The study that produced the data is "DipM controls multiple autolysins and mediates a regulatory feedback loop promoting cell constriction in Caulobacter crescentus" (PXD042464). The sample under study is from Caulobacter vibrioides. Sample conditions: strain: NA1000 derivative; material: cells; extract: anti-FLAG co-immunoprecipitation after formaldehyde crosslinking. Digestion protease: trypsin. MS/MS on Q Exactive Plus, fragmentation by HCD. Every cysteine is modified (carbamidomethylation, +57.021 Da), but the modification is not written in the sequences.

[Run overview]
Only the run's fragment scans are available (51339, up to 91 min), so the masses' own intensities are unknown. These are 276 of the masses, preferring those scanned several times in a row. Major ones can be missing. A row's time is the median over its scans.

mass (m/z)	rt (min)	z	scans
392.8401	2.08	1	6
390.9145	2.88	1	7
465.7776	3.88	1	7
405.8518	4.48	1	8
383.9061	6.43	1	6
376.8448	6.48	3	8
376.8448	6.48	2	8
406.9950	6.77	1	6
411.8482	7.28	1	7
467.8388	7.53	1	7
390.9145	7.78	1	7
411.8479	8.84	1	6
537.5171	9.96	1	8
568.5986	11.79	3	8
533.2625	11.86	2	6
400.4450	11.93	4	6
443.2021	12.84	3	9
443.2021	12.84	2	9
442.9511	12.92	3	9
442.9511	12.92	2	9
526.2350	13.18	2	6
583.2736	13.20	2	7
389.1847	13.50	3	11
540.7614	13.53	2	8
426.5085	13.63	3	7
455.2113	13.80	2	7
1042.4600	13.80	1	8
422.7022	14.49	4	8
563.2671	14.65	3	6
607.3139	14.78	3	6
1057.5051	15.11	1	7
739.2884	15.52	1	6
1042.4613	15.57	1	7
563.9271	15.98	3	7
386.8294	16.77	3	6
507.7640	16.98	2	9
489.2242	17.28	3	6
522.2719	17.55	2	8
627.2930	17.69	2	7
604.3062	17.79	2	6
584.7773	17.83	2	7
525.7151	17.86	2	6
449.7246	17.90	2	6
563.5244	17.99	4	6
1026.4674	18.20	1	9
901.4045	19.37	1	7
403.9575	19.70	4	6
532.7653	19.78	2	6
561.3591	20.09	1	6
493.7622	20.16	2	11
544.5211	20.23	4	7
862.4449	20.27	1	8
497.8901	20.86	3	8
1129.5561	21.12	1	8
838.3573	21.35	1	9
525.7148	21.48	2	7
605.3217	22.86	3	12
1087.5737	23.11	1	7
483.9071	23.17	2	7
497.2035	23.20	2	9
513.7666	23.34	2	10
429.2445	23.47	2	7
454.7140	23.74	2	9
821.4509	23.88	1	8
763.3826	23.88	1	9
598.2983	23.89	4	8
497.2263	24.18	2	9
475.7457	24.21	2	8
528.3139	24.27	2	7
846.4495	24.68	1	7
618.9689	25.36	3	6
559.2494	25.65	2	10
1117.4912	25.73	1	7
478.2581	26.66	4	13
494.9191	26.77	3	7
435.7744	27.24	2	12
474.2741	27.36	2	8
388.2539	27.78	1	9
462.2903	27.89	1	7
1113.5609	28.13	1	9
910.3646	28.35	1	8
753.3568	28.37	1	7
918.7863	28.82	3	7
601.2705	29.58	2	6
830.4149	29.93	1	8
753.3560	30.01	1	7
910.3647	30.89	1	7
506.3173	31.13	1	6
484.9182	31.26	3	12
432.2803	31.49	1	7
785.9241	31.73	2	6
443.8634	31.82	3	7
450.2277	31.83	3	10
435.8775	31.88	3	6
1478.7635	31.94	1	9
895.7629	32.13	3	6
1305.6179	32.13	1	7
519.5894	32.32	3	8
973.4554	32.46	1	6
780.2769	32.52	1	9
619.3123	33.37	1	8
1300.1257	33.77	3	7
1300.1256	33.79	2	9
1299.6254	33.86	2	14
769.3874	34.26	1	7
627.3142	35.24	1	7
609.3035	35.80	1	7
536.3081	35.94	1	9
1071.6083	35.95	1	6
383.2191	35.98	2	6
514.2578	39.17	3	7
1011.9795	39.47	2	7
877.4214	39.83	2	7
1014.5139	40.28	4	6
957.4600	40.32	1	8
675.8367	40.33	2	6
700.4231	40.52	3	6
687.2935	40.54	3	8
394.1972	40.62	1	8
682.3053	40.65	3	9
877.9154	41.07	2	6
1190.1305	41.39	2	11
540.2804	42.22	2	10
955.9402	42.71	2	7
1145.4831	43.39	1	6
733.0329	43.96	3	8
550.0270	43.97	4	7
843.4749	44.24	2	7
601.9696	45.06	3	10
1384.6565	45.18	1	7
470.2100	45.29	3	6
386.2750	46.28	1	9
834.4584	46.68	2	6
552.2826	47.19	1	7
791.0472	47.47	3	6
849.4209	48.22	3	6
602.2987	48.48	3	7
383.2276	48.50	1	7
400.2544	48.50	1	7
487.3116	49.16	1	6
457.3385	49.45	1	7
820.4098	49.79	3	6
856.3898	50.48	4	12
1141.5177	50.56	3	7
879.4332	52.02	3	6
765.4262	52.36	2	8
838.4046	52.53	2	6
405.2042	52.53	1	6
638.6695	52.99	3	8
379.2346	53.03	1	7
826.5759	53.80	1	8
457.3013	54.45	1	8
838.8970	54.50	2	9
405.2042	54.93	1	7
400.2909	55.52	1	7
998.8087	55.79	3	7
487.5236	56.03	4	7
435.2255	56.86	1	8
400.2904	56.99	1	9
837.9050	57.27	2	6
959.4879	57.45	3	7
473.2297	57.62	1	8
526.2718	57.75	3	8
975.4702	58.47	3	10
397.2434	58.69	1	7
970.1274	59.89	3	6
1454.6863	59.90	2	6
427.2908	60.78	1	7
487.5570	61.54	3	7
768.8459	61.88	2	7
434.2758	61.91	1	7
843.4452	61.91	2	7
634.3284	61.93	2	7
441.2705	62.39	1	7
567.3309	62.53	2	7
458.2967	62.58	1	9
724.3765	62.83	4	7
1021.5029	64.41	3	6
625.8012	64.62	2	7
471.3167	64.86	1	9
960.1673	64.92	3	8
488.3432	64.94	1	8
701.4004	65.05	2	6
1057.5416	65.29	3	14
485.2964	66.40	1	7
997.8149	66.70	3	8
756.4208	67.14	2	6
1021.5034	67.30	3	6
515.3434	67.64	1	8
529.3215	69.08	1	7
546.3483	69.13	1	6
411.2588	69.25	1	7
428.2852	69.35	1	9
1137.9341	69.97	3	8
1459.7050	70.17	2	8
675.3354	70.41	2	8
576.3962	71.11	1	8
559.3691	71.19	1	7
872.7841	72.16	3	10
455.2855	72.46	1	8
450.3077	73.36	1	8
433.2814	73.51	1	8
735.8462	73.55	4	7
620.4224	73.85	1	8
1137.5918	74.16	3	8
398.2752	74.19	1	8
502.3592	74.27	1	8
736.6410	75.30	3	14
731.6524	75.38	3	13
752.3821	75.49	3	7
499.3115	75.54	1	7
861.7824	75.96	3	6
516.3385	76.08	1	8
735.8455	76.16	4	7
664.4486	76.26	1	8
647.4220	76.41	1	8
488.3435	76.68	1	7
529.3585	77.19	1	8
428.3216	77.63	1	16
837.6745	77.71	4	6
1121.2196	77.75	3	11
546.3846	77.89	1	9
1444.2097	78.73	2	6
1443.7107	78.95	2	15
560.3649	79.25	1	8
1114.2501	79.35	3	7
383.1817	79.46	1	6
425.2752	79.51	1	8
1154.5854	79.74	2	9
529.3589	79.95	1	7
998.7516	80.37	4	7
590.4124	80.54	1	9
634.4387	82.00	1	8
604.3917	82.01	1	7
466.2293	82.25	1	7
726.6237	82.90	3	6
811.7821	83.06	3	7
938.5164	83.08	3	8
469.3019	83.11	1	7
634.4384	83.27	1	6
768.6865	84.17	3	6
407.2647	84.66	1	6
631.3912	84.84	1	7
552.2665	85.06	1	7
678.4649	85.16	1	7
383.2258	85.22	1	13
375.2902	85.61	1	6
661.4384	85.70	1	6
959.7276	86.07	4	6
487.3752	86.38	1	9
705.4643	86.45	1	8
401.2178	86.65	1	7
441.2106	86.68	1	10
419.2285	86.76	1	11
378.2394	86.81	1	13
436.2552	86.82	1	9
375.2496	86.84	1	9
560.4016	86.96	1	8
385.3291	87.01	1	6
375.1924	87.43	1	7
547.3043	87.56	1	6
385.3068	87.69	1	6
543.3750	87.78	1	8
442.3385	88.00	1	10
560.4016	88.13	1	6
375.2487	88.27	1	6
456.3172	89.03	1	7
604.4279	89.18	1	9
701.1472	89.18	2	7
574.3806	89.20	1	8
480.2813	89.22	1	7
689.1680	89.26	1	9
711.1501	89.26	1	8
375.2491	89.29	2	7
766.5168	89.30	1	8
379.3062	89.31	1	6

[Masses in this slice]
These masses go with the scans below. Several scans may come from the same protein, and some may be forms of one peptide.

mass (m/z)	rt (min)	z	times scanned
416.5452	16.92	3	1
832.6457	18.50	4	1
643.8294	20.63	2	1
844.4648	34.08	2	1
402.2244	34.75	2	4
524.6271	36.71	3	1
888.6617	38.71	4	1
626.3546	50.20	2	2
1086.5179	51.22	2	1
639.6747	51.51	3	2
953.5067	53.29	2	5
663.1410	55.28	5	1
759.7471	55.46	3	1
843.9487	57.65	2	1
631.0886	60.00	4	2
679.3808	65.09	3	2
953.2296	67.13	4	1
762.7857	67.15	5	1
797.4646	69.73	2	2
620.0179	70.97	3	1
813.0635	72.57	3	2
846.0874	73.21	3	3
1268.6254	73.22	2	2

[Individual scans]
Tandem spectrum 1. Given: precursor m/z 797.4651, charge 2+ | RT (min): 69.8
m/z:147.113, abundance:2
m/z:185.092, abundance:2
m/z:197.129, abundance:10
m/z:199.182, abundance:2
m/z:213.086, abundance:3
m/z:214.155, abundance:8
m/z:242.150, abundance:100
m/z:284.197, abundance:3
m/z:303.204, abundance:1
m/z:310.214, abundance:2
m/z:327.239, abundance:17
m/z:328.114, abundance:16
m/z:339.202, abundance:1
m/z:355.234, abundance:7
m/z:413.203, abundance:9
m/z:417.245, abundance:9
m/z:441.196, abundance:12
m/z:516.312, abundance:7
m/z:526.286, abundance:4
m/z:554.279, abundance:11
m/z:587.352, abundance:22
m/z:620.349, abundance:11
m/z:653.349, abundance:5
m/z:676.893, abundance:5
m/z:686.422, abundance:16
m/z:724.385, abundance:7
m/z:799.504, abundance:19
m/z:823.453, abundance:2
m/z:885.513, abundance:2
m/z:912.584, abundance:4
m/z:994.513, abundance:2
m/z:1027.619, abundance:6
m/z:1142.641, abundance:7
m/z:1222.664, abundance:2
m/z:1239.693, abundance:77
Sequences that fit: {"AGLLPDDILVAVNGVK": "confident"}
Protein: DegP/HtrA-family serine protease (CCNA_02846, A0A0H3CA51)
Identified fragments:
242.15 → b(3)
1239.69 → y(12)
587.35 → y(6)
799.50 → y(8)
327.24 → a(4)
328.11 → internal PDD
686.42 → y(7)
441.20 → internal LPDD
554.28 → internal PDDIL
620.35 → y(12)(2+)
417.25 → y(4)
214.16 → a(3)
1142.64 → y(11)
355.23 → b(4)
516.31 → y(5)
1027.62 → y(10)
653.35 → internal PDDILV
676.89 → y(13)(2+)
912.58 → y(9)
213.09 → internal PD
284.20 → internal GLL
147.11 → y(1)
1222.66 → y(12)-NH3
185.09 → internal PD-CO
303.20 → y(3)

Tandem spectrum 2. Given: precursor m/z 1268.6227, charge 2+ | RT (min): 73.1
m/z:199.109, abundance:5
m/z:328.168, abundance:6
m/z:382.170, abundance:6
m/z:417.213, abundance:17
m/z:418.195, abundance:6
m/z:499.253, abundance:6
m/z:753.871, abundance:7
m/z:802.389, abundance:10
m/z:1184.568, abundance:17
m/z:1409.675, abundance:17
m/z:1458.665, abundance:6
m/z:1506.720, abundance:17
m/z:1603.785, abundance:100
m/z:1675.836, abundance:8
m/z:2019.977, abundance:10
Sequences that fit: {"VSTASAPTFAPPPGAPMSFADIFEK": "possible"}
Protein: DegP/HtrA-family serine protease (CCNA_02846, A0A0H3CA51), if the peptide is right
Identified fragments:
1603.79 → y(15)
1506.72 → y(14)
1409.68 → y(13)
417.21 → internal APTF
1184.57 → y(10)
802.39 → y(15)(2+)
2019.98 → y(19)
753.87 → y(14)(2+)
499.25 → b(6)-H2O
199.11 → internal PT

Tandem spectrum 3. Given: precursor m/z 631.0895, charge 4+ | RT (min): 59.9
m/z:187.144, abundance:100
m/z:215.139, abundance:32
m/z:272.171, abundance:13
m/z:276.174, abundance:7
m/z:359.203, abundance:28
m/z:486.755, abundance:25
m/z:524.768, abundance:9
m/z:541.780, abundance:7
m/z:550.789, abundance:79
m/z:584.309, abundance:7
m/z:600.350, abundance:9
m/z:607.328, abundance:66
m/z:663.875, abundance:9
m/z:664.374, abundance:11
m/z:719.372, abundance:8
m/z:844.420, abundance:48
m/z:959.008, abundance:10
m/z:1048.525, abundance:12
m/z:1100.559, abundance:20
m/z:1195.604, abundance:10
Sequences that fit: {"TLDFKGGLDTFLLGAKDEQLSPR": "confident"}
Protein: Large ribosomal subunit protein bL28 (rpmB, B8H0R5)
Identified fragments:
187.14 → a(2)
550.79 → y(10)(2+)
607.33 → y(11)(2+)
844.42 → y(7)
215.14 → b(2)
359.20 → y(3)
486.76 → y(8)(2+)
1100.56 → y(10)
272.17 → y(2)
1048.53 → b(10)
664.37 → y(12)(2+) M+1
959.01 → y(18)(2+)
1195.60 → b(11)
600.35 → y(5)
663.88 → y(12)(2+)
524.77 → b(10)(2+)
719.37 → b(7)
541.78 → y(10)-H2O(2+)

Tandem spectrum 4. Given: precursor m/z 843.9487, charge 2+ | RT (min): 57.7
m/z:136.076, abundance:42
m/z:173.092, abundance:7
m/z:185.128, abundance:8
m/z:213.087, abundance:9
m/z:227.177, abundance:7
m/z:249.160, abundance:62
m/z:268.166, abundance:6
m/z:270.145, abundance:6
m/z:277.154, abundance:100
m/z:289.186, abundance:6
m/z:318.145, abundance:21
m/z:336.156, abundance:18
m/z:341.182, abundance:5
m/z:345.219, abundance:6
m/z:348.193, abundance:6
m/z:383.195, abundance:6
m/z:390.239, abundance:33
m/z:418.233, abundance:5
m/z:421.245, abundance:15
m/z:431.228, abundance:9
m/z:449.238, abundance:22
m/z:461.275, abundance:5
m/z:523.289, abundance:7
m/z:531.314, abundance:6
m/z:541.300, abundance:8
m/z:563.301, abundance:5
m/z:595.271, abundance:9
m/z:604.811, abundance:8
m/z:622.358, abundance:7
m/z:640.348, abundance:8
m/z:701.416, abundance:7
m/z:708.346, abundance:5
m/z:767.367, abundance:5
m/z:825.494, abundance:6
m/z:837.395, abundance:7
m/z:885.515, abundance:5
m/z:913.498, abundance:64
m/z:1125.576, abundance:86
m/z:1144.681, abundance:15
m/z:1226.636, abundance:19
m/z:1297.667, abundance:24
Sequences that fit: {"YLIATPDPDAVLEAAK": "confident"}
Protein: Phosphoribosylformylglycinamidine synthase subunit PurL (purL, Q9A5F0)
Identified fragments:
277.15 → b(2)
1125.58 → y(11)
913.50 → y(9)
249.16 → a(2)
136.08 → imm(Y)
390.24 → b(3)
1297.67 → y(13)
1226.64 → y(12)
595.27 → internal PDPDAV
213.09 → internal PD
604.81 → y(12)-H2O(2+)
185.13 → internal IA
701.42 → y(7)
227.18 → internal LI
173.09 → internal AT
289.19 → y(3)
531.31 → y(5)
383.20 → internal PDAV
270.15 → internal ATP
418.23 → y(4)
461.28 → b(4)
563.30 → y(11)(2+)

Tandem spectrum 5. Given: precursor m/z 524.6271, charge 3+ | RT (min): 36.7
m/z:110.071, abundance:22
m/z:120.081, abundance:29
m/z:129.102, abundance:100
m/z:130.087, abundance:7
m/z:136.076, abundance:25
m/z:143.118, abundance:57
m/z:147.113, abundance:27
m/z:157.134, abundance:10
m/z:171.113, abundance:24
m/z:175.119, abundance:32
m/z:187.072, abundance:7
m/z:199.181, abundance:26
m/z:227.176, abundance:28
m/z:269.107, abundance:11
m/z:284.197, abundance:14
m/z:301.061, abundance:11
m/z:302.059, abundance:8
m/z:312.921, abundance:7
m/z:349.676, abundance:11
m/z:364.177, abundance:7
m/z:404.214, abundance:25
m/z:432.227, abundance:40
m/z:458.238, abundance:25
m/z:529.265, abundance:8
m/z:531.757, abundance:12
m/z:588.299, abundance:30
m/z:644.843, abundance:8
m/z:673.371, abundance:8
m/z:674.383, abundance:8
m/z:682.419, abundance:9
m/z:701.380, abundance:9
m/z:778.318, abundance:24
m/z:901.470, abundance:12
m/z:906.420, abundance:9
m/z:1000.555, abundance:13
Sequences that fit: {"GLLIIGVKGDSDAGEK": "confident"}
Protein: DegP/HtrA-family serine protease (CCNA_02846, A0A0H3CA51)
Identified fragments:
129.10 → y(1)-H2O
143.12 → a(2)
588.30 → y(12)(2+)
147.11 → y(1)
404.21 → y(4)
778.32 → y(8)
171.11 → b(2)
284.20 → b(3)
531.76 → y(11)(2+)
701.38 → y(14)(2+)
906.42 → y(9)
644.84 → y(13)(2+)
130.09 → y(1)-NH3

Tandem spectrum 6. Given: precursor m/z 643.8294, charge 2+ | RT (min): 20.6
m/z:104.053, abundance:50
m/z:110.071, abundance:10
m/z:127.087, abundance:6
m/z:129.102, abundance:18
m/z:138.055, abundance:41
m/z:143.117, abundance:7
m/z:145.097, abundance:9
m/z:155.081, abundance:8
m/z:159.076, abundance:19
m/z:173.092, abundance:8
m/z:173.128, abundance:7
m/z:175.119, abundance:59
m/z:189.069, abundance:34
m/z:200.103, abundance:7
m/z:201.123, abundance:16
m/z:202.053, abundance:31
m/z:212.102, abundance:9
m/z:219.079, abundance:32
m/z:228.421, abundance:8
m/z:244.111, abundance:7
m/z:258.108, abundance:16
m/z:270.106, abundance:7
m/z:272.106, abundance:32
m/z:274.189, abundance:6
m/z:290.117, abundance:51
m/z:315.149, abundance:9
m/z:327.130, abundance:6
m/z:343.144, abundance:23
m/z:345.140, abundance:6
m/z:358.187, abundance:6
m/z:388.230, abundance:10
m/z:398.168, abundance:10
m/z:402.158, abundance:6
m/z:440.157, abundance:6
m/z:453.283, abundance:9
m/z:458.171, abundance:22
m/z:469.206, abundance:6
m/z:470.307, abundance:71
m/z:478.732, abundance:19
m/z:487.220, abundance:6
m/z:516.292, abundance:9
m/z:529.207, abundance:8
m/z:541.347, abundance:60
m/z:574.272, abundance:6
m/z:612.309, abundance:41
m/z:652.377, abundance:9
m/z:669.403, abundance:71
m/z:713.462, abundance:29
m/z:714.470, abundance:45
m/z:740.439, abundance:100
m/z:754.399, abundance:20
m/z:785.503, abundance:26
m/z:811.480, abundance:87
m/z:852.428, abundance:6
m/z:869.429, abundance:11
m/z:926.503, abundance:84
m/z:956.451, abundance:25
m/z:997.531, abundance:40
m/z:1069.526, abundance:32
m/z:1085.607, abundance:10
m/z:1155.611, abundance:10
Sequences that fit: {"MGTADAAQAPVVR": "confident"}
Protein: DegP/HtrA-family serine protease (CCNA_02846, A0A0H3CA51)
Identified fragments:
740.44 → y(7)
811.48 → y(8)
926.50 → y(9)
470.31 → y(4)
669.40 → y(6)
541.35 → y(5)
175.12 → y(1)
290.12 → b(3)
104.05 → imm(M)
997.53 → y(10)
189.07 → b(2)
272.11 → b(3)-H2O
343.14 → b(4)-H2O
458.17 → b(5)-H2O
159.08 → internal GT
258.11 → internal ADA
1155.61 → y(12)
652.38 → y(6)-NH3
453.28 → y(4)-NH3
145.10 → internal TA-CO
173.09 → internal TA
529.21 → b(6)-H2O
155.08 → internal TA-H2O
200.10 → internal AQ
345.14 → internal GTAD
274.19 → y(2)

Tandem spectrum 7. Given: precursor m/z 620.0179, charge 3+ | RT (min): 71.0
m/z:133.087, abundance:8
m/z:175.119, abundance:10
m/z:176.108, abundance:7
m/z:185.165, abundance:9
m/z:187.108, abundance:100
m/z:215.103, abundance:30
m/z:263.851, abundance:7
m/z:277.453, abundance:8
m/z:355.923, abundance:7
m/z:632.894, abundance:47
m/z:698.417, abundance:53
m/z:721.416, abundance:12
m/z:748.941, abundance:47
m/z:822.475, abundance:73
Sequences that fit: {"DVFTMGARPIALLNALR": "probable"}
Protein: Phosphoribosylformylglycinamidine synthase subunit PurL (purL, Q9A5F0)
Identified fragments:
187.11 → a(2)
822.48 → y(15)(2+)
698.42 → y(13)(2+)
748.94 → y(14)(2+)
632.89 → y(12)(2+)
215.10 → b(2)
175.12 → y(1)

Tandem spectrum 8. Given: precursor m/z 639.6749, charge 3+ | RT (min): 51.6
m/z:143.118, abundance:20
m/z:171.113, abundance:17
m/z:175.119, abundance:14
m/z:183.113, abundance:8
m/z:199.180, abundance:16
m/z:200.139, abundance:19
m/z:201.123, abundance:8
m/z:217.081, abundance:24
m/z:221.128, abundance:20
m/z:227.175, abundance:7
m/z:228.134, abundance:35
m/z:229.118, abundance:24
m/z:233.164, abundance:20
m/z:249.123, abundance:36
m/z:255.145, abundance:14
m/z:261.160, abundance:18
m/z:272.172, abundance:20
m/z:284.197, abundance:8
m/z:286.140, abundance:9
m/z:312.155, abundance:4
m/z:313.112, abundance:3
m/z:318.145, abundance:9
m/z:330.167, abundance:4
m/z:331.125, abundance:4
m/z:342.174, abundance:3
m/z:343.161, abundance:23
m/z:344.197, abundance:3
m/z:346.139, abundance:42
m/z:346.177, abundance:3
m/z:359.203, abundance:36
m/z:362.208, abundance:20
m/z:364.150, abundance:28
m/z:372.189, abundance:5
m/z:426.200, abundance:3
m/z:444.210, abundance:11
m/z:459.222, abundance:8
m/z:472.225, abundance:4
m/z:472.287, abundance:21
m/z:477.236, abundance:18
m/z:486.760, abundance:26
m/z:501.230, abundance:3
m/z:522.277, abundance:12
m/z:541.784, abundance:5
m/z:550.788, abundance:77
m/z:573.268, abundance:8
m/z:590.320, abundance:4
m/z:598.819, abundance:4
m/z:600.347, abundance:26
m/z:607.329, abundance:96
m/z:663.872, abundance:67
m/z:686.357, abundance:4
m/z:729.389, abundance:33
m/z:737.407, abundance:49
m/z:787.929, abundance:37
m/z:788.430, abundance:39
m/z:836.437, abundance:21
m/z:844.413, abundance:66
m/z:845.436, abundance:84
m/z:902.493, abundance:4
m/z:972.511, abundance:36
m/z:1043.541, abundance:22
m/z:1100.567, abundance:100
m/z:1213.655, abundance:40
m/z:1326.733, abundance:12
Compared with scan 3, the neutral mass is about 604.33 Da lighter. Shared peaks include that scan's y(3), y(5), y(7), y(8)(2+), y(10), y(10)(2+), y(11)(2+) and y(12)(2+). Moved by the same mass: that scan's b(10) to 444.21 (b(5) here).
Sequences that fit: {"GGLDTFLLGAKDEQLSPR": "confident"}
Protein: Large ribosomal subunit protein bL28 (rpmB, B8H0R5)
Identified fragments:
1100.57 → y(10)
607.33 → y(11)(2+)
845.44 → y(15)(2+)
550.79 → y(10)(2+)
663.87 → y(12)(2+)
844.41 → y(7)
737.41 → y(13)(2+)
346.14 → internal DTF-H2O
1213.66 → y(11)
788.43 → y(14)(2+) M+1
787.93 → y(14)(2+)
359.20 → y(3)
249.12 → internal TF
972.51 → y(8)
228.13 → b(3)
729.39 → y(6)
364.15 → internal DTF
486.76 → y(8)(2+)
600.35 → y(5)
229.12 → internal LD
217.08 → internal DT
343.16 → b(4)
1043.54 → y(9)
472.29 → y(4)
836.44 → y(15)-H2O(2+)
272.17 → y(2)
233.16 → internal FL-CO
221.13 → internal TF-CO
362.21 → internal TFL
143.12 → internal GL-CO
200.14 → a(3)
261.16 → internal FL
477.24 → internal LDTF
171.11 → internal GL
199.18 → internal LL-CO
175.12 → y(1)
255.15 → y(2)-NH3
522.28 → y(9)(2+)
1326.73 → y(12)
444.21 → b(5)
286.14 → internal GLD
284.20 → internal LLG
201.12 → internal LS
183.11 → internal LS-H2O
573.27 → b(6)-H2O
227.18 → internal LL
541.78 → y(10)-H2O(2+)
372.19 → internal GAKD
330.17 → internal LDT
598.82 → y(11)-NH3(2+)
312.16 → internal LDT-H2O
686.36 → b(7)-H2O
344.20 → internal TFL-H2O
426.20 → b(5)-H2O
342.17 → y(3)-NH3
501.23 → internal KDEQ

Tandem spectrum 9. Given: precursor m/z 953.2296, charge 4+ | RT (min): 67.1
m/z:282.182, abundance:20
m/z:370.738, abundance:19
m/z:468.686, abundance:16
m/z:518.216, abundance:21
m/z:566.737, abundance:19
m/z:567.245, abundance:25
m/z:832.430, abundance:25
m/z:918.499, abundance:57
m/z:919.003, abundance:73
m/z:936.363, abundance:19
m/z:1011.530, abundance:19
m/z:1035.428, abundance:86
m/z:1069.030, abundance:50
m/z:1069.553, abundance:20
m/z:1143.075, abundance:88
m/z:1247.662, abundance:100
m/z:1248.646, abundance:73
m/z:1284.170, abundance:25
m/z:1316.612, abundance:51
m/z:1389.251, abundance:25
Sequences that fit: {"HHGETVCDVPLAPLFDDAPLYDRPWVQPALQPR": "possible"}
Protein: Phosphoribosylformylglycinamidine synthase subunit PurL (purL, Q9A5F0), if the peptide is right
Identified fragments:
1247.66 → y(21)(2+)
1035.43 → b(9)
919.00 → y(15)(2+) M+1
918.50 → y(15)(2+)
1316.61 → b(12)
1069.03 → y(18)(2+)
518.22 → b(9)(2+)
282.18 → internal PLA
566.74 → b(10)(2+)
1011.53 → y(17)(2+)
936.36 → b(8)
468.69 → b(8)(2+)

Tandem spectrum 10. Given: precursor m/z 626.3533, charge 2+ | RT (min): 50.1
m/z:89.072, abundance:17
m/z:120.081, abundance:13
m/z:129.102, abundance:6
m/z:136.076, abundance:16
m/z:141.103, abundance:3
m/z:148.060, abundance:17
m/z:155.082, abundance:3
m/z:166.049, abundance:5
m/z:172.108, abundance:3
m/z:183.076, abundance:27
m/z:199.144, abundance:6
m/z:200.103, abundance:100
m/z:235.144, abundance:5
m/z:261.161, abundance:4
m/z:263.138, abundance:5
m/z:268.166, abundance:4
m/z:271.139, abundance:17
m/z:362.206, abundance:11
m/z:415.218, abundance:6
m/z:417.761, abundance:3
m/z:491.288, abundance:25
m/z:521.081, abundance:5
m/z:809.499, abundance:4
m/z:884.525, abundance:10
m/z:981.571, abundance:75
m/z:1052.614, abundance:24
Sequences that fit: {"AQAPSLRIPGLE": "likely"}
Protein: DegP/HtrA-family serine protease (CCNA_02846, A0A0H3CA51), if the peptide is right
Identified fragments:
200.10 → b(2)
981.57 → y(9)
183.08 → b(2)-NH3
491.29 → y(9)(2+)
1052.61 → y(10)
271.14 → b(3)
148.06 → y(1)
884.53 → y(8)
415.22 → y(4)
268.17 → internal IPG
155.08 → internal PG
172.11 → a(2)

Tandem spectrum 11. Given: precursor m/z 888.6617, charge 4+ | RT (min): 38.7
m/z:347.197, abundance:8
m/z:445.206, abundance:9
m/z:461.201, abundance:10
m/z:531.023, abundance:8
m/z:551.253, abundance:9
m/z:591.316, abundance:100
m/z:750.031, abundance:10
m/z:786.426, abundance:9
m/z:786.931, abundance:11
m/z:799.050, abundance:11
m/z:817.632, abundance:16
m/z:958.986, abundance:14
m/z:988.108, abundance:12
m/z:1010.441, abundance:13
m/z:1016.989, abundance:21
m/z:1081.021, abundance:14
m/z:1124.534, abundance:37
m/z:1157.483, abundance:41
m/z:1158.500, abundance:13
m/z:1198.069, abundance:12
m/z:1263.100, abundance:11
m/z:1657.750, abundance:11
Sequences that fit: {"DGIHGATMSSAEFSEDSEEKRPTVQVGDPFAEK": "probable"}
Protein: Phosphoribosylformylglycinamidine synthase subunit PurL (purL, Q9A5F0)
Identified fragments:
591.32 → y(5)
1157.48 → b(12)
1124.53 → y(20)(2+)
1081.02 → y(19)(2+)
958.99 → y(17)(2+)
1010.44 → b(11)-H2O
1198.07 → y(21)(2+)
799.05 → y(21)(3+)
786.93 → y(14)(2+) M+1
750.03 → y(20)(3+)
786.43 → y(14)(2+)
551.25 → b(6)
445.21 → internal PFAE
347.20 → y(3)

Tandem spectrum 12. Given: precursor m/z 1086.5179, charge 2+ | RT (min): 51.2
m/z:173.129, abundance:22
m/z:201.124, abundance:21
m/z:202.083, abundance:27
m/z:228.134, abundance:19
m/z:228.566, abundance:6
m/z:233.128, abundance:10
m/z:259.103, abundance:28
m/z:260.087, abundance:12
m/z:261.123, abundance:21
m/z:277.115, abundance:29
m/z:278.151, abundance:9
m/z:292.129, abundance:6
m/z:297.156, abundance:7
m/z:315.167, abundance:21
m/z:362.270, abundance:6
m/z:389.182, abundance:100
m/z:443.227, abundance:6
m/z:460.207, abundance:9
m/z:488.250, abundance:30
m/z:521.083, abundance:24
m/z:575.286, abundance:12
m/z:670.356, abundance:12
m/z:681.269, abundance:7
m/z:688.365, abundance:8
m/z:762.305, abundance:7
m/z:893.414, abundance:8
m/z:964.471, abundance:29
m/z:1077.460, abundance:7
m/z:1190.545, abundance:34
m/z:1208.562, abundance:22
Sequences that fit: no reliable match

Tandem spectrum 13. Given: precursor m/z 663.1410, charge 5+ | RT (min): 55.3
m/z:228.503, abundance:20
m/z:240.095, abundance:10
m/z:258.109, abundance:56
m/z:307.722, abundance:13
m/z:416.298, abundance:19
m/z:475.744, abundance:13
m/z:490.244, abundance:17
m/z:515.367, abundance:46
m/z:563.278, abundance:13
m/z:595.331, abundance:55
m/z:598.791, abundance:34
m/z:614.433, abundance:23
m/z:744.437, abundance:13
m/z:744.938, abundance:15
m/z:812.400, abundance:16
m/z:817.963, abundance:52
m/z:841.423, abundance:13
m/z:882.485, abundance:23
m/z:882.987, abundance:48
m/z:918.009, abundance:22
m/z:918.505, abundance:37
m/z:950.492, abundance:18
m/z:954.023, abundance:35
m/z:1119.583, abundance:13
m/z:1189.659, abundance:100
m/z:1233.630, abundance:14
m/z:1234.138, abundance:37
Sequences that fit: {"STSSTPSAKPMAEMAAEFGLKPAEYDVVLKR": "probable"}
Protein: Phosphoribosylformylglycinamidine synthase subunit PurL (purL, Q9A5F0)
Identified fragments:
1189.66 → y(10)
258.11 → b(3)-H2O
595.33 → y(10)(2+)
817.96 → y(14)(2+)
882.99 → y(15)(2+) M+1
515.37 → y(4)
918.51 → y(16)(2+) M+1
882.49 → y(15)(2+)
614.43 → y(5)
918.01 → y(16)(2+)
416.30 → y(3)
744.94 → y(13)(2+) M+1
744.44 → y(13)(2+)
307.72 → y(5)(2+)

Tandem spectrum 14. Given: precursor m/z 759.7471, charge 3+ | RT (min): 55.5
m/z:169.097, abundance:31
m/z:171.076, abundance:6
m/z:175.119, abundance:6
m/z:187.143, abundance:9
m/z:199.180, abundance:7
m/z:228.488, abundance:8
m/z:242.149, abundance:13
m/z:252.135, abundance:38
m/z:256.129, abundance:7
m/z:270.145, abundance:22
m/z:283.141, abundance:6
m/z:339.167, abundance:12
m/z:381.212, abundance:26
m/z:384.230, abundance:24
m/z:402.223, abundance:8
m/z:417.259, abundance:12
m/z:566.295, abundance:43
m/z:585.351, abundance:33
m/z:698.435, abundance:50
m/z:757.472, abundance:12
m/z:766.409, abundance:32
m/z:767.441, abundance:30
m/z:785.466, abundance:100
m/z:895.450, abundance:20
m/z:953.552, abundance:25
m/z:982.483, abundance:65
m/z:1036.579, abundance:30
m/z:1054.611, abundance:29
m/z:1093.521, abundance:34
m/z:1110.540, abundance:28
Sequences that fit: {"RFLPALSPATLQSESLGQSFK": "confident"}
Protein: Large ribosomal subunit protein bL28 (rpmB, B8H0R5)
Identified fragments:
785.47 → b(7)
982.48 → y(9)
698.44 → b(6)
566.30 → y(5)
252.14 → internal PAT-H2O
1093.52 → y(10)-NH3
585.35 → b(5)
766.41 → y(7)
169.10 → internal PA
1054.61 → b(10)
1110.54 → y(10)
381.21 → y(3)
953.55 → b(9)
384.23 → b(7)-H2O(2+)
270.15 → internal PAT
895.45 → y(8)
242.15 → internal LQ
757.47 → a(7)
417.26 → b(3)
256.13 → internal SPA

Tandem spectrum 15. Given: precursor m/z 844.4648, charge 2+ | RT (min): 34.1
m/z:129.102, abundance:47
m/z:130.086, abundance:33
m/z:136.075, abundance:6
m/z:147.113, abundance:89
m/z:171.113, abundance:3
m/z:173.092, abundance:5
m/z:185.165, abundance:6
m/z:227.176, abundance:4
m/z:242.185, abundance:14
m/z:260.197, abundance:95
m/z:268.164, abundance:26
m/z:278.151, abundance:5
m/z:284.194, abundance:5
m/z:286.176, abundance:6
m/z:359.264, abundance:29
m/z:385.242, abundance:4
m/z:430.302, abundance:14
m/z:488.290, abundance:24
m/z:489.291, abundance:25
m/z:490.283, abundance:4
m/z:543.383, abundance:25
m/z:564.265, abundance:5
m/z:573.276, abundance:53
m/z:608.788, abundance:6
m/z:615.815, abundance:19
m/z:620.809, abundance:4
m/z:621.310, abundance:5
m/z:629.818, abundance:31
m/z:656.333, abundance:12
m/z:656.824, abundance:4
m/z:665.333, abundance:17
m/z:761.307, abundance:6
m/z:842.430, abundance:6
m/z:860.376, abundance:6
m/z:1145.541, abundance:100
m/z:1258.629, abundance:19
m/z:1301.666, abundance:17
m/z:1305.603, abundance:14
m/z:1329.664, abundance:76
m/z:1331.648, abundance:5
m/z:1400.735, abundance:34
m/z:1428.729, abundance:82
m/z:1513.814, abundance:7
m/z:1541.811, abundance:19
Sequences that fit: {"ATLVGRDESTDLAVIK": "confident"}
Protein: DegP/HtrA-family serine protease (CCNA_02846, A0A0H3CA51)
Identified fragments:
1145.54 → b(11)
260.20 → y(2)
147.11 → y(1)
1428.73 → b(14)
1329.66 → b(13)
573.28 → b(11)(2+)
129.10 → y(1)-H2O
1400.74 → a(14)
130.09 → y(1)-NH3
629.82 → b(12)(2+)
359.26 → y(3)
268.16 → b(3)-H2O
543.38 → y(5)
1258.63 → b(12)
1541.81 → b(15)
665.33 → b(13)(2+)
1301.67 → a(13)
242.19 → y(2)-H2O
430.30 → y(4)
656.33 → b(13)-H2O(2+)
1513.81 → a(15)
842.43 → b(8)
286.18 → b(3)
173.09 → b(2)
621.31 → b(12)-H2O(2+) M+1
564.27 → b(11)-H2O(2+)
284.19 → internal LAV
620.81 → b(12)-H2O(2+)
656.82 → b(13)-NH3(2+)
385.24 → b(4)
171.11 → internal AV

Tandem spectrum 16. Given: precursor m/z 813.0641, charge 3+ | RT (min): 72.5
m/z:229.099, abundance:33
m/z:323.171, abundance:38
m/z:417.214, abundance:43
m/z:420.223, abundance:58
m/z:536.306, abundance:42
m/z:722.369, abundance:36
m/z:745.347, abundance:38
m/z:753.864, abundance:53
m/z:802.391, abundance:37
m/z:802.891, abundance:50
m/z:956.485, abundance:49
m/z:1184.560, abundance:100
Sequences that fit: {"STASAPTFAPPPGAPMSFADIFEK": "probable"}
Protein: DegP/HtrA-family serine protease (CCNA_02846, A0A0H3CA51)
Identified fragments:
1184.56 → y(10)
420.22 → internal PPPGA
753.86 → y(14)(2+)
802.89 → y(15)(2+) M+1
417.21 → internal APTF
536.31 → y(4)
745.35 → b(8)-H2O
323.17 → internal PPGA
802.39 → y(15)(2+)
722.37 → y(6)
229.10 → internal PM

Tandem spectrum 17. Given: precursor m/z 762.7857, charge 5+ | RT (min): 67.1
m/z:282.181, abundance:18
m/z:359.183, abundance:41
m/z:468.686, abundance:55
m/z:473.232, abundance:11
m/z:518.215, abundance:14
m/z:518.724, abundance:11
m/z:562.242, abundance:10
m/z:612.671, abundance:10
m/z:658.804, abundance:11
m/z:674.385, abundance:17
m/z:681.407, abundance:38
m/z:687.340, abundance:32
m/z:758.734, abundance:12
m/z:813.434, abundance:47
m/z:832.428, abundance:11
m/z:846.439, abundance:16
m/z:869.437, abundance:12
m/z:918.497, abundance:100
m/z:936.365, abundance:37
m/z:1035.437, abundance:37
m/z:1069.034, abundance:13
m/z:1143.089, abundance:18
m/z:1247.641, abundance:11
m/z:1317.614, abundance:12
Sequences that fit: {"HHGETVCDVPLAPLFDDAPLYDRPWVQPALQPR": "probable"}
Protein: Phosphoribosylformylglycinamidine synthase subunit PurL (purL, Q9A5F0)
Identified fragments:
918.50 → y(15)(2+)
468.69 → b(8)(2+)
813.43 → y(13)(2+)
681.41 → y(6)
1035.44 → b(9)
936.37 → b(8)
282.18 → internal PLA
674.39 → y(11)(2+)
518.22 → b(9)(2+)
1069.03 → y(18)(2+)
1247.64 → y(21)(2+)
658.80 → b(12)(2+)
612.67 → y(15)(3+)
562.24 → b(5)

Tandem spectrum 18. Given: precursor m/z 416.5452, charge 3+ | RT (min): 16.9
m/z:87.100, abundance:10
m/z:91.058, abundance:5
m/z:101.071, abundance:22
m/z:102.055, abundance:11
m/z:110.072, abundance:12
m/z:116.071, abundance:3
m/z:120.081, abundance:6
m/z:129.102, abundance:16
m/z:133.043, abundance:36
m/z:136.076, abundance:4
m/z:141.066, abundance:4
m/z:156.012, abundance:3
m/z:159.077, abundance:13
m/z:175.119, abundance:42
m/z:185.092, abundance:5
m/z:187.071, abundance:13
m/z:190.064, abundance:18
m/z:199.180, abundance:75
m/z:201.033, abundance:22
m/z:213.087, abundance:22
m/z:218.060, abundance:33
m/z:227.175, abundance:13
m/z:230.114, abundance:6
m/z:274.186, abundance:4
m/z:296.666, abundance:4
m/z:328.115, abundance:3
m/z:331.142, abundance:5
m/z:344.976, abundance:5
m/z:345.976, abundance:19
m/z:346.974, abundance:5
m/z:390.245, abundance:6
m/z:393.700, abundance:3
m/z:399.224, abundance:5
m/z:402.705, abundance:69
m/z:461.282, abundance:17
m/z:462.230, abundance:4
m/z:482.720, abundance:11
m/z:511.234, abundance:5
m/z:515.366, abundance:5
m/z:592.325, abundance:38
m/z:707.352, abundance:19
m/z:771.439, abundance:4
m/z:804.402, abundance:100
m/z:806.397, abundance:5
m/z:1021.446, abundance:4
Sequences that fit: {"IIGCPDMASKR": "confident"}
Protein: Phosphoribosylformylglycinamidine synthase subunit PurL (purL, Q9A5F0)
Identified fragments:
804.40 → y(7)
199.18 → a(2)
402.71 → y(7)(2+)
175.12 → y(1)
592.33 → y(5)
133.04 → imm(C(cam))
218.06 → internal GC
213.09 → internal PD
707.35 → y(6)
190.06 → internal GC-CO
461.28 → y(4)
227.18 → b(2)
159.08 → internal AS
482.72 → y(8)(2+)
390.25 → y(3)
185.09 → internal PD-CO
331.14 → internal IGC
511.23 → y(9)(2+)
296.67 → y(5)(2+)
1021.45 → y(9)
141.07 → internal AS-H2O
393.70 → y(7)-H2O(2+)

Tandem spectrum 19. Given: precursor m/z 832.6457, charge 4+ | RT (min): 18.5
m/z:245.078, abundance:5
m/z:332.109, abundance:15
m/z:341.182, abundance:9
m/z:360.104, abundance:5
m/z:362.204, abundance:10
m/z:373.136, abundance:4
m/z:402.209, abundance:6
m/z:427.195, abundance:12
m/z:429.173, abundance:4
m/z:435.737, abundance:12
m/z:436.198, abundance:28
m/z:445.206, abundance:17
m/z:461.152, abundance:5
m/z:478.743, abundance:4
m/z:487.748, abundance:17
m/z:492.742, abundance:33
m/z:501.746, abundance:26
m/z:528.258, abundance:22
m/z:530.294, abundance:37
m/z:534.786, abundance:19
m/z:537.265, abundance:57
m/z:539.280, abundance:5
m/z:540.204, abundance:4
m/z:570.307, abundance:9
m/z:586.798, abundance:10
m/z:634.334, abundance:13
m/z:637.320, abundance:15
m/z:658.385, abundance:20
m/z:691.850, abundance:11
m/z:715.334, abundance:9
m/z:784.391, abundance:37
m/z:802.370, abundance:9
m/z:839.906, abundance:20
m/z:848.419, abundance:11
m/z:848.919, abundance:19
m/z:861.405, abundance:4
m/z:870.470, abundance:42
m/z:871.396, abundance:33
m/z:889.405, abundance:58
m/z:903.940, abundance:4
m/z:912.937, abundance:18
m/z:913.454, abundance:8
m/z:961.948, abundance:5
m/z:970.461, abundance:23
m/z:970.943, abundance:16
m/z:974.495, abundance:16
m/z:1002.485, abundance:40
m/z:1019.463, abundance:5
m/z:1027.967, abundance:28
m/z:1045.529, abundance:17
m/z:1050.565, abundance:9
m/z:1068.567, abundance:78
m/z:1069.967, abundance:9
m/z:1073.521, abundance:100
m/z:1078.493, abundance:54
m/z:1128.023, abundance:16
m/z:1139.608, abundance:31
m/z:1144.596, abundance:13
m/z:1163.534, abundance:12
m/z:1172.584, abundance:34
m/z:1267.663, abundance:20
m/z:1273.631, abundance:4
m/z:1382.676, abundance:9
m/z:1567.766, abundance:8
Sequences that fit: {"SGTRPSESSLAVTDDEQGQDGAAPTPDKPASQK": "confident"}
Protein: DegP/HtrA-family serine protease (CCNA_02846, A0A0H3CA51)
Identified fragments:
1073.52 → b(11)
1068.57 → y(10)
889.41 → b(9)
537.27 → b(11)(2+)
1078.49 → y(21)(2+)
870.47 → y(8)
1002.49 → b(10)
784.39 → y(16)(2+)
530.29 → y(5)
1172.58 → b(12)
871.40 → b(9)-H2O
492.74 → b(10)-H2O(2+)
1139.61 → y(11)
436.20 → b(9)-H2O(2+)
1027.97 → y(20)(2+)
501.75 → b(10)(2+)
970.46 → y(19)(2+)
528.26 → b(11)-H2O(2+)
658.39 → y(6)
839.91 → y(17)-NH3(2+)
1267.66 → y(13)
534.79 → y(10)(2+)
848.92 → y(17)(2+) M+1
912.94 → y(18)(2+)
1045.53 → a(11)
445.21 → b(9)(2+)
974.50 → a(10)
1128.02 → y(22)(2+)
332.11 → internal TDD
637.32 → b(13)(2+)
634.33 → y(13)(2+)
1144.60 → a(12)
1163.53 → y(23)(2+)
435.74 → y(8)(2+)
691.85 → y(14)(2+)
848.42 → y(17)(2+)
362.20 → y(3)
586.80 → b(12)(2+)
341.18 → internal PDK
1050.57 → y(10)-H2O
1382.68 → y(14)
570.31 → y(11)(2+)
1069.97 → y(21)-NH3(2+)
802.37 → b(8)
715.33 → b(7)
1567.77 → y(16)
402.21 → b(4)
961.95 → y(19)-NH3(2+)
461.15 → internal TDDE
245.08 → internal DE
539.28 → internal PTPDK
1019.46 → y(20)-NH3(2+)
360.10 → internal DDE
373.14 → internal DEQ
903.94 → y(18)-H2O(2+)
429.17 → internal QGQD
1273.63 → b(13)
861.41 → a(9)

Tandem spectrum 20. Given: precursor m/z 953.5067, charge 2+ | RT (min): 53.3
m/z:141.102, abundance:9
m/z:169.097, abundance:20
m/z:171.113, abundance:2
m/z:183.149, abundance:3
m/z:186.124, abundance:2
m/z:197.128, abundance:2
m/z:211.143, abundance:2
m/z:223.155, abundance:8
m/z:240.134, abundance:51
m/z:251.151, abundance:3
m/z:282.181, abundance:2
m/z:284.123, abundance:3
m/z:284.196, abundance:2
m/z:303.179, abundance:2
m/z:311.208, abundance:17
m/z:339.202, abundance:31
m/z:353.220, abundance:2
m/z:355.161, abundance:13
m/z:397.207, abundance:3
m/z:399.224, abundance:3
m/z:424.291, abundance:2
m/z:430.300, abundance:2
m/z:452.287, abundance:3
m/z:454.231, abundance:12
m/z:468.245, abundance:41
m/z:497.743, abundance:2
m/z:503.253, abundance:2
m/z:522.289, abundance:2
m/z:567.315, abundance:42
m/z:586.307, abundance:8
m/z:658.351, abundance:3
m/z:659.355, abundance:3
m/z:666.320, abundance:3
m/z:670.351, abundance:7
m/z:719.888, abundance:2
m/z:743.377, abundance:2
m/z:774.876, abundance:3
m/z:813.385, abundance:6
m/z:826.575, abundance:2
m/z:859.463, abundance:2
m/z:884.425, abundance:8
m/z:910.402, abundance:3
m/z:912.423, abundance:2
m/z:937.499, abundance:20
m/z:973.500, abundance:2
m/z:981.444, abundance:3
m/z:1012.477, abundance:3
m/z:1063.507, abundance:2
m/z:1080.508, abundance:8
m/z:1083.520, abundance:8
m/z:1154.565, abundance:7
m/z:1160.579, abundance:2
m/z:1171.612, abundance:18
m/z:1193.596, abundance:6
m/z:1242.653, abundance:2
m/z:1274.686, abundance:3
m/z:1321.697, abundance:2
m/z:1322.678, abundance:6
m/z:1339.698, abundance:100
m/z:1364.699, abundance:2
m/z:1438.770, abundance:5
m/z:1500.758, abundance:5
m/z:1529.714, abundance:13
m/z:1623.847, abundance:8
Sequences that fit: {"LDPAAVPAPTNWNEAVLK": "probable"}
Protein: Phosphoribosylformylglycinamidine synthase subunit PurL (purL, Q9A5F0)
Identified fragments:
1339.70 → y(12)
240.13 → internal PAA
567.32 → b(6)
468.25 → b(5)
339.20 → internal PAAV
169.10 → internal PA
1171.61 → y(10)
355.16 → internal DPAA
1529.71 → b(15)-H2O
141.10 → internal PA-CO
586.31 → y(10)(2+)
1154.57 → y(10)-NH3
670.35 → y(12)(2+)
1322.68 → y(12)-NH3
1438.77 → y(13)
284.12 → internal DPA
397.21 → b(4)
171.11 → internal AV
1321.70 → y(12)-H2O
719.89 → y(13)(2+)
973.50 → y(8)
1242.65 → y(11)
430.30 → y(4)
859.46 → y(7)
284.20 → internal AVL
197.13 → internal VP

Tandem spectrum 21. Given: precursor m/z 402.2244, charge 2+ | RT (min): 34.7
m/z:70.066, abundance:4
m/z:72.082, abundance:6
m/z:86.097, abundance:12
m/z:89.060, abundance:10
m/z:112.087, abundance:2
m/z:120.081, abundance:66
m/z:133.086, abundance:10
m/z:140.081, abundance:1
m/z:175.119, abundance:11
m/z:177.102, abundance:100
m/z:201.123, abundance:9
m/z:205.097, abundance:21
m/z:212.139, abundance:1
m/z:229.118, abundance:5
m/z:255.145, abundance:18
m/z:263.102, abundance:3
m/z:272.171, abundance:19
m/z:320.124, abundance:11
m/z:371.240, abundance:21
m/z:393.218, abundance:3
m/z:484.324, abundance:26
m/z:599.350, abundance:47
Sequences that fit: {"GFDIVPR": "confident"}
Protein: DegP/HtrA-family serine protease (CCNA_02846, A0A0H3CA51)
Identified fragments:
177.10 → a(2)
120.08 → imm(F)
599.35 → y(5)
484.32 → y(4)
205.10 → b(2)
371.24 → y(3)
272.17 → y(2)
255.15 → y(2)-NH3
86.10 → imm(L/I)
175.12 → y(1)
320.12 → b(3)
201.12 → internal DI-CO
72.08 → imm(V)
229.12 → internal DI
70.07 → imm(P)
263.10 → internal FD
393.22 → p-H2O(2+)
112.09 → imm(R-NH3)

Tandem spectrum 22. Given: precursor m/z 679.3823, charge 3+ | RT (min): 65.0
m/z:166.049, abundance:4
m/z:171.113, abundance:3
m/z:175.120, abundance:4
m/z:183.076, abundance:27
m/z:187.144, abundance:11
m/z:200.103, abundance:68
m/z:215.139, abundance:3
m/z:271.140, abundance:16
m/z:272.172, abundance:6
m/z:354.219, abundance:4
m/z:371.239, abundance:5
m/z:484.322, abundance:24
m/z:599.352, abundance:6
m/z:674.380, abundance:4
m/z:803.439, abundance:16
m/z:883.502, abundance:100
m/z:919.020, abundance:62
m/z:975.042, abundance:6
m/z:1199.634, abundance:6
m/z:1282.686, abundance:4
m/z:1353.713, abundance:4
Relative to scan 21, the neutral mass is about 1232.69 Da heavier. Recurring here: that scan's y(1), y(2), y(3), y(4) and y(5).
Sequences that fit: {"AQAPSLRIPGLEGFDIVPR": "confident"}
Protein: DegP/HtrA-family serine protease (CCNA_02846, A0A0H3CA51)
Identified fragments:
883.50 → y(16)(2+)
200.10 → b(2)
919.02 → y(17)(2+)
183.08 → b(2)-NH3
484.32 → y(4)
803.44 → y(7)
271.14 → b(3)
599.35 → y(5)
1199.63 → y(11)
272.17 → y(2)
371.24 → y(3)
354.22 → y(3)-NH3
175.12 → y(1)
171.11 → internal GL

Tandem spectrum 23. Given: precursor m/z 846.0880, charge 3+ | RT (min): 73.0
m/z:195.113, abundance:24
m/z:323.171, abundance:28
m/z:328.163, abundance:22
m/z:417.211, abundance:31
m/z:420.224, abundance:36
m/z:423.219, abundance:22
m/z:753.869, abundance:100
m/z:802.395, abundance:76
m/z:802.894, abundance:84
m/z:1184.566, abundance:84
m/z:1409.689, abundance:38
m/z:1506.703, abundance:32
Relative to scan 16, this peptide measures about 99.07 Da heavier. The peaks in common include scan 16's y(10), y(14)(2+) and y(15)(2+).
Sequences that fit: {"VSTASAPTFAPPPGAPMSFADIFEK": "possible"}
Protein: DegP/HtrA-family serine protease (CCNA_02846, A0A0H3CA51), if the peptide is right
Identified fragments:
753.87 → y(14)(2+)
802.89 → y(15)(2+) M+1
1184.57 → y(10)
802.40 → y(15)(2+)
1409.69 → y(13)
420.22 → internal PPPGA
1506.70 → y(14)
417.21 → internal APTF
323.17 → internal PPGA
195.11 → internal PP
423.22 → y(3)

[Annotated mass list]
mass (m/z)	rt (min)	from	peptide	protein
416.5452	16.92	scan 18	IIGCPDMASKR	purL
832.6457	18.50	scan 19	SGTRPSESSLAVTDDEQGQDGAAPTPDKPASQK	DegP/HtrA-family serine protease (A0A0H3CA51)
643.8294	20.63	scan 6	MGTADAAQAPVVR	DegP/HtrA-family serine protease (A0A0H3CA51)
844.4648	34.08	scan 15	ATLVGRDESTDLAVIK	DegP/HtrA-family serine protease (A0A0H3CA51)
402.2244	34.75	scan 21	GFDIVPR	DegP/HtrA-family serine protease (A0A0H3CA51)
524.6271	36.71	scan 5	GLLIIGVKGDSDAGEK	DegP/HtrA-family serine protease (A0A0H3CA51)
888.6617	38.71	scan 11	DGIHGATMSSAEFSEDSEEKRPTVQVGDPFAEK	purL
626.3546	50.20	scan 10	AQAPSLRIPGLE (uncertain)	DegP/HtrA-family serine protease (A0A0H3CA51), if the peptide is right
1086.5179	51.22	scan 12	no label	-
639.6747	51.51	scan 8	GGLDTFLLGAKDEQLSPR	rpmB
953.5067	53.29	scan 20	LDPAAVPAPTNWNEAVLK	purL
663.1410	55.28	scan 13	STSSTPSAKPMAEMAAEFGLKPAEYDVVLKR	purL
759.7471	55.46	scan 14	RFLPALSPATLQSESLGQSFK	rpmB
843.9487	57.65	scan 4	YLIATPDPDAVLEAAK	purL
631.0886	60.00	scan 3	TLDFKGGLDTFLLGAKDEQLSPR	rpmB
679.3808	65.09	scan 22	AQAPSLRIPGLEGFDIVPR	DegP/HtrA-family serine protease (A0A0H3CA51)
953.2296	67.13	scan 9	HHGETVCDVPLAPLFDDAPLYDRPWVQPALQPR (uncertain)	purL, if the peptide is right
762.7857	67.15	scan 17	HHGETVCDVPLAPLFDDAPLYDRPWVQPALQPR	purL
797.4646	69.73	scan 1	AGLLPDDILVAVNGVK	DegP/HtrA-family serine protease (A0A0H3CA51)
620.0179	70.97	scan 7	DVFTMGARPIALLNALR	purL
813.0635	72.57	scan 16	STASAPTFAPPPGAPMSFADIFEK	DegP/HtrA-family serine protease (A0A0H3CA51)
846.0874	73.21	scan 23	VSTASAPTFAPPPGAPMSFADIFEK (uncertain)	DegP/HtrA-family serine protease (A0A0H3CA51), if the peptide is right
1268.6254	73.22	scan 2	VSTASAPTFAPPPGAPMSFADIFEK (uncertain)	DegP/HtrA-family serine protease (A0A0H3CA51), if the peptide is right

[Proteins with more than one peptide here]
- Scans 1, 5, 6, 15, 16, 19, 21 and 22: 8 peptides of DegP/HtrA-family serine protease (CCNA_02846, A0A0H3CA51). These scans cover residues 30-42, 44-67, 81-99, 166-181, 348-363, 400-432 and 459-474 of its 530 residues. Scans 2, 10 and 23 may belong here too.
- Scans 3, 8 and 14: 3 peptides of Large ribosomal subunit protein bL28 (rpmB, B8H0R5). These scans cover residues 28-48 and 58-80 of its 99 residues.
- Scans 4, 7, 11, 13, 17, 18 and 20: 7 peptides of Phosphoribosylformylglycinamidine synthase subunit PurL (purL, Q9A5F0). These scans cover residues 2-32, 120-136, 219-251, 359-420 and 677-692 of its 739 residues. Scan 9 may belong here too.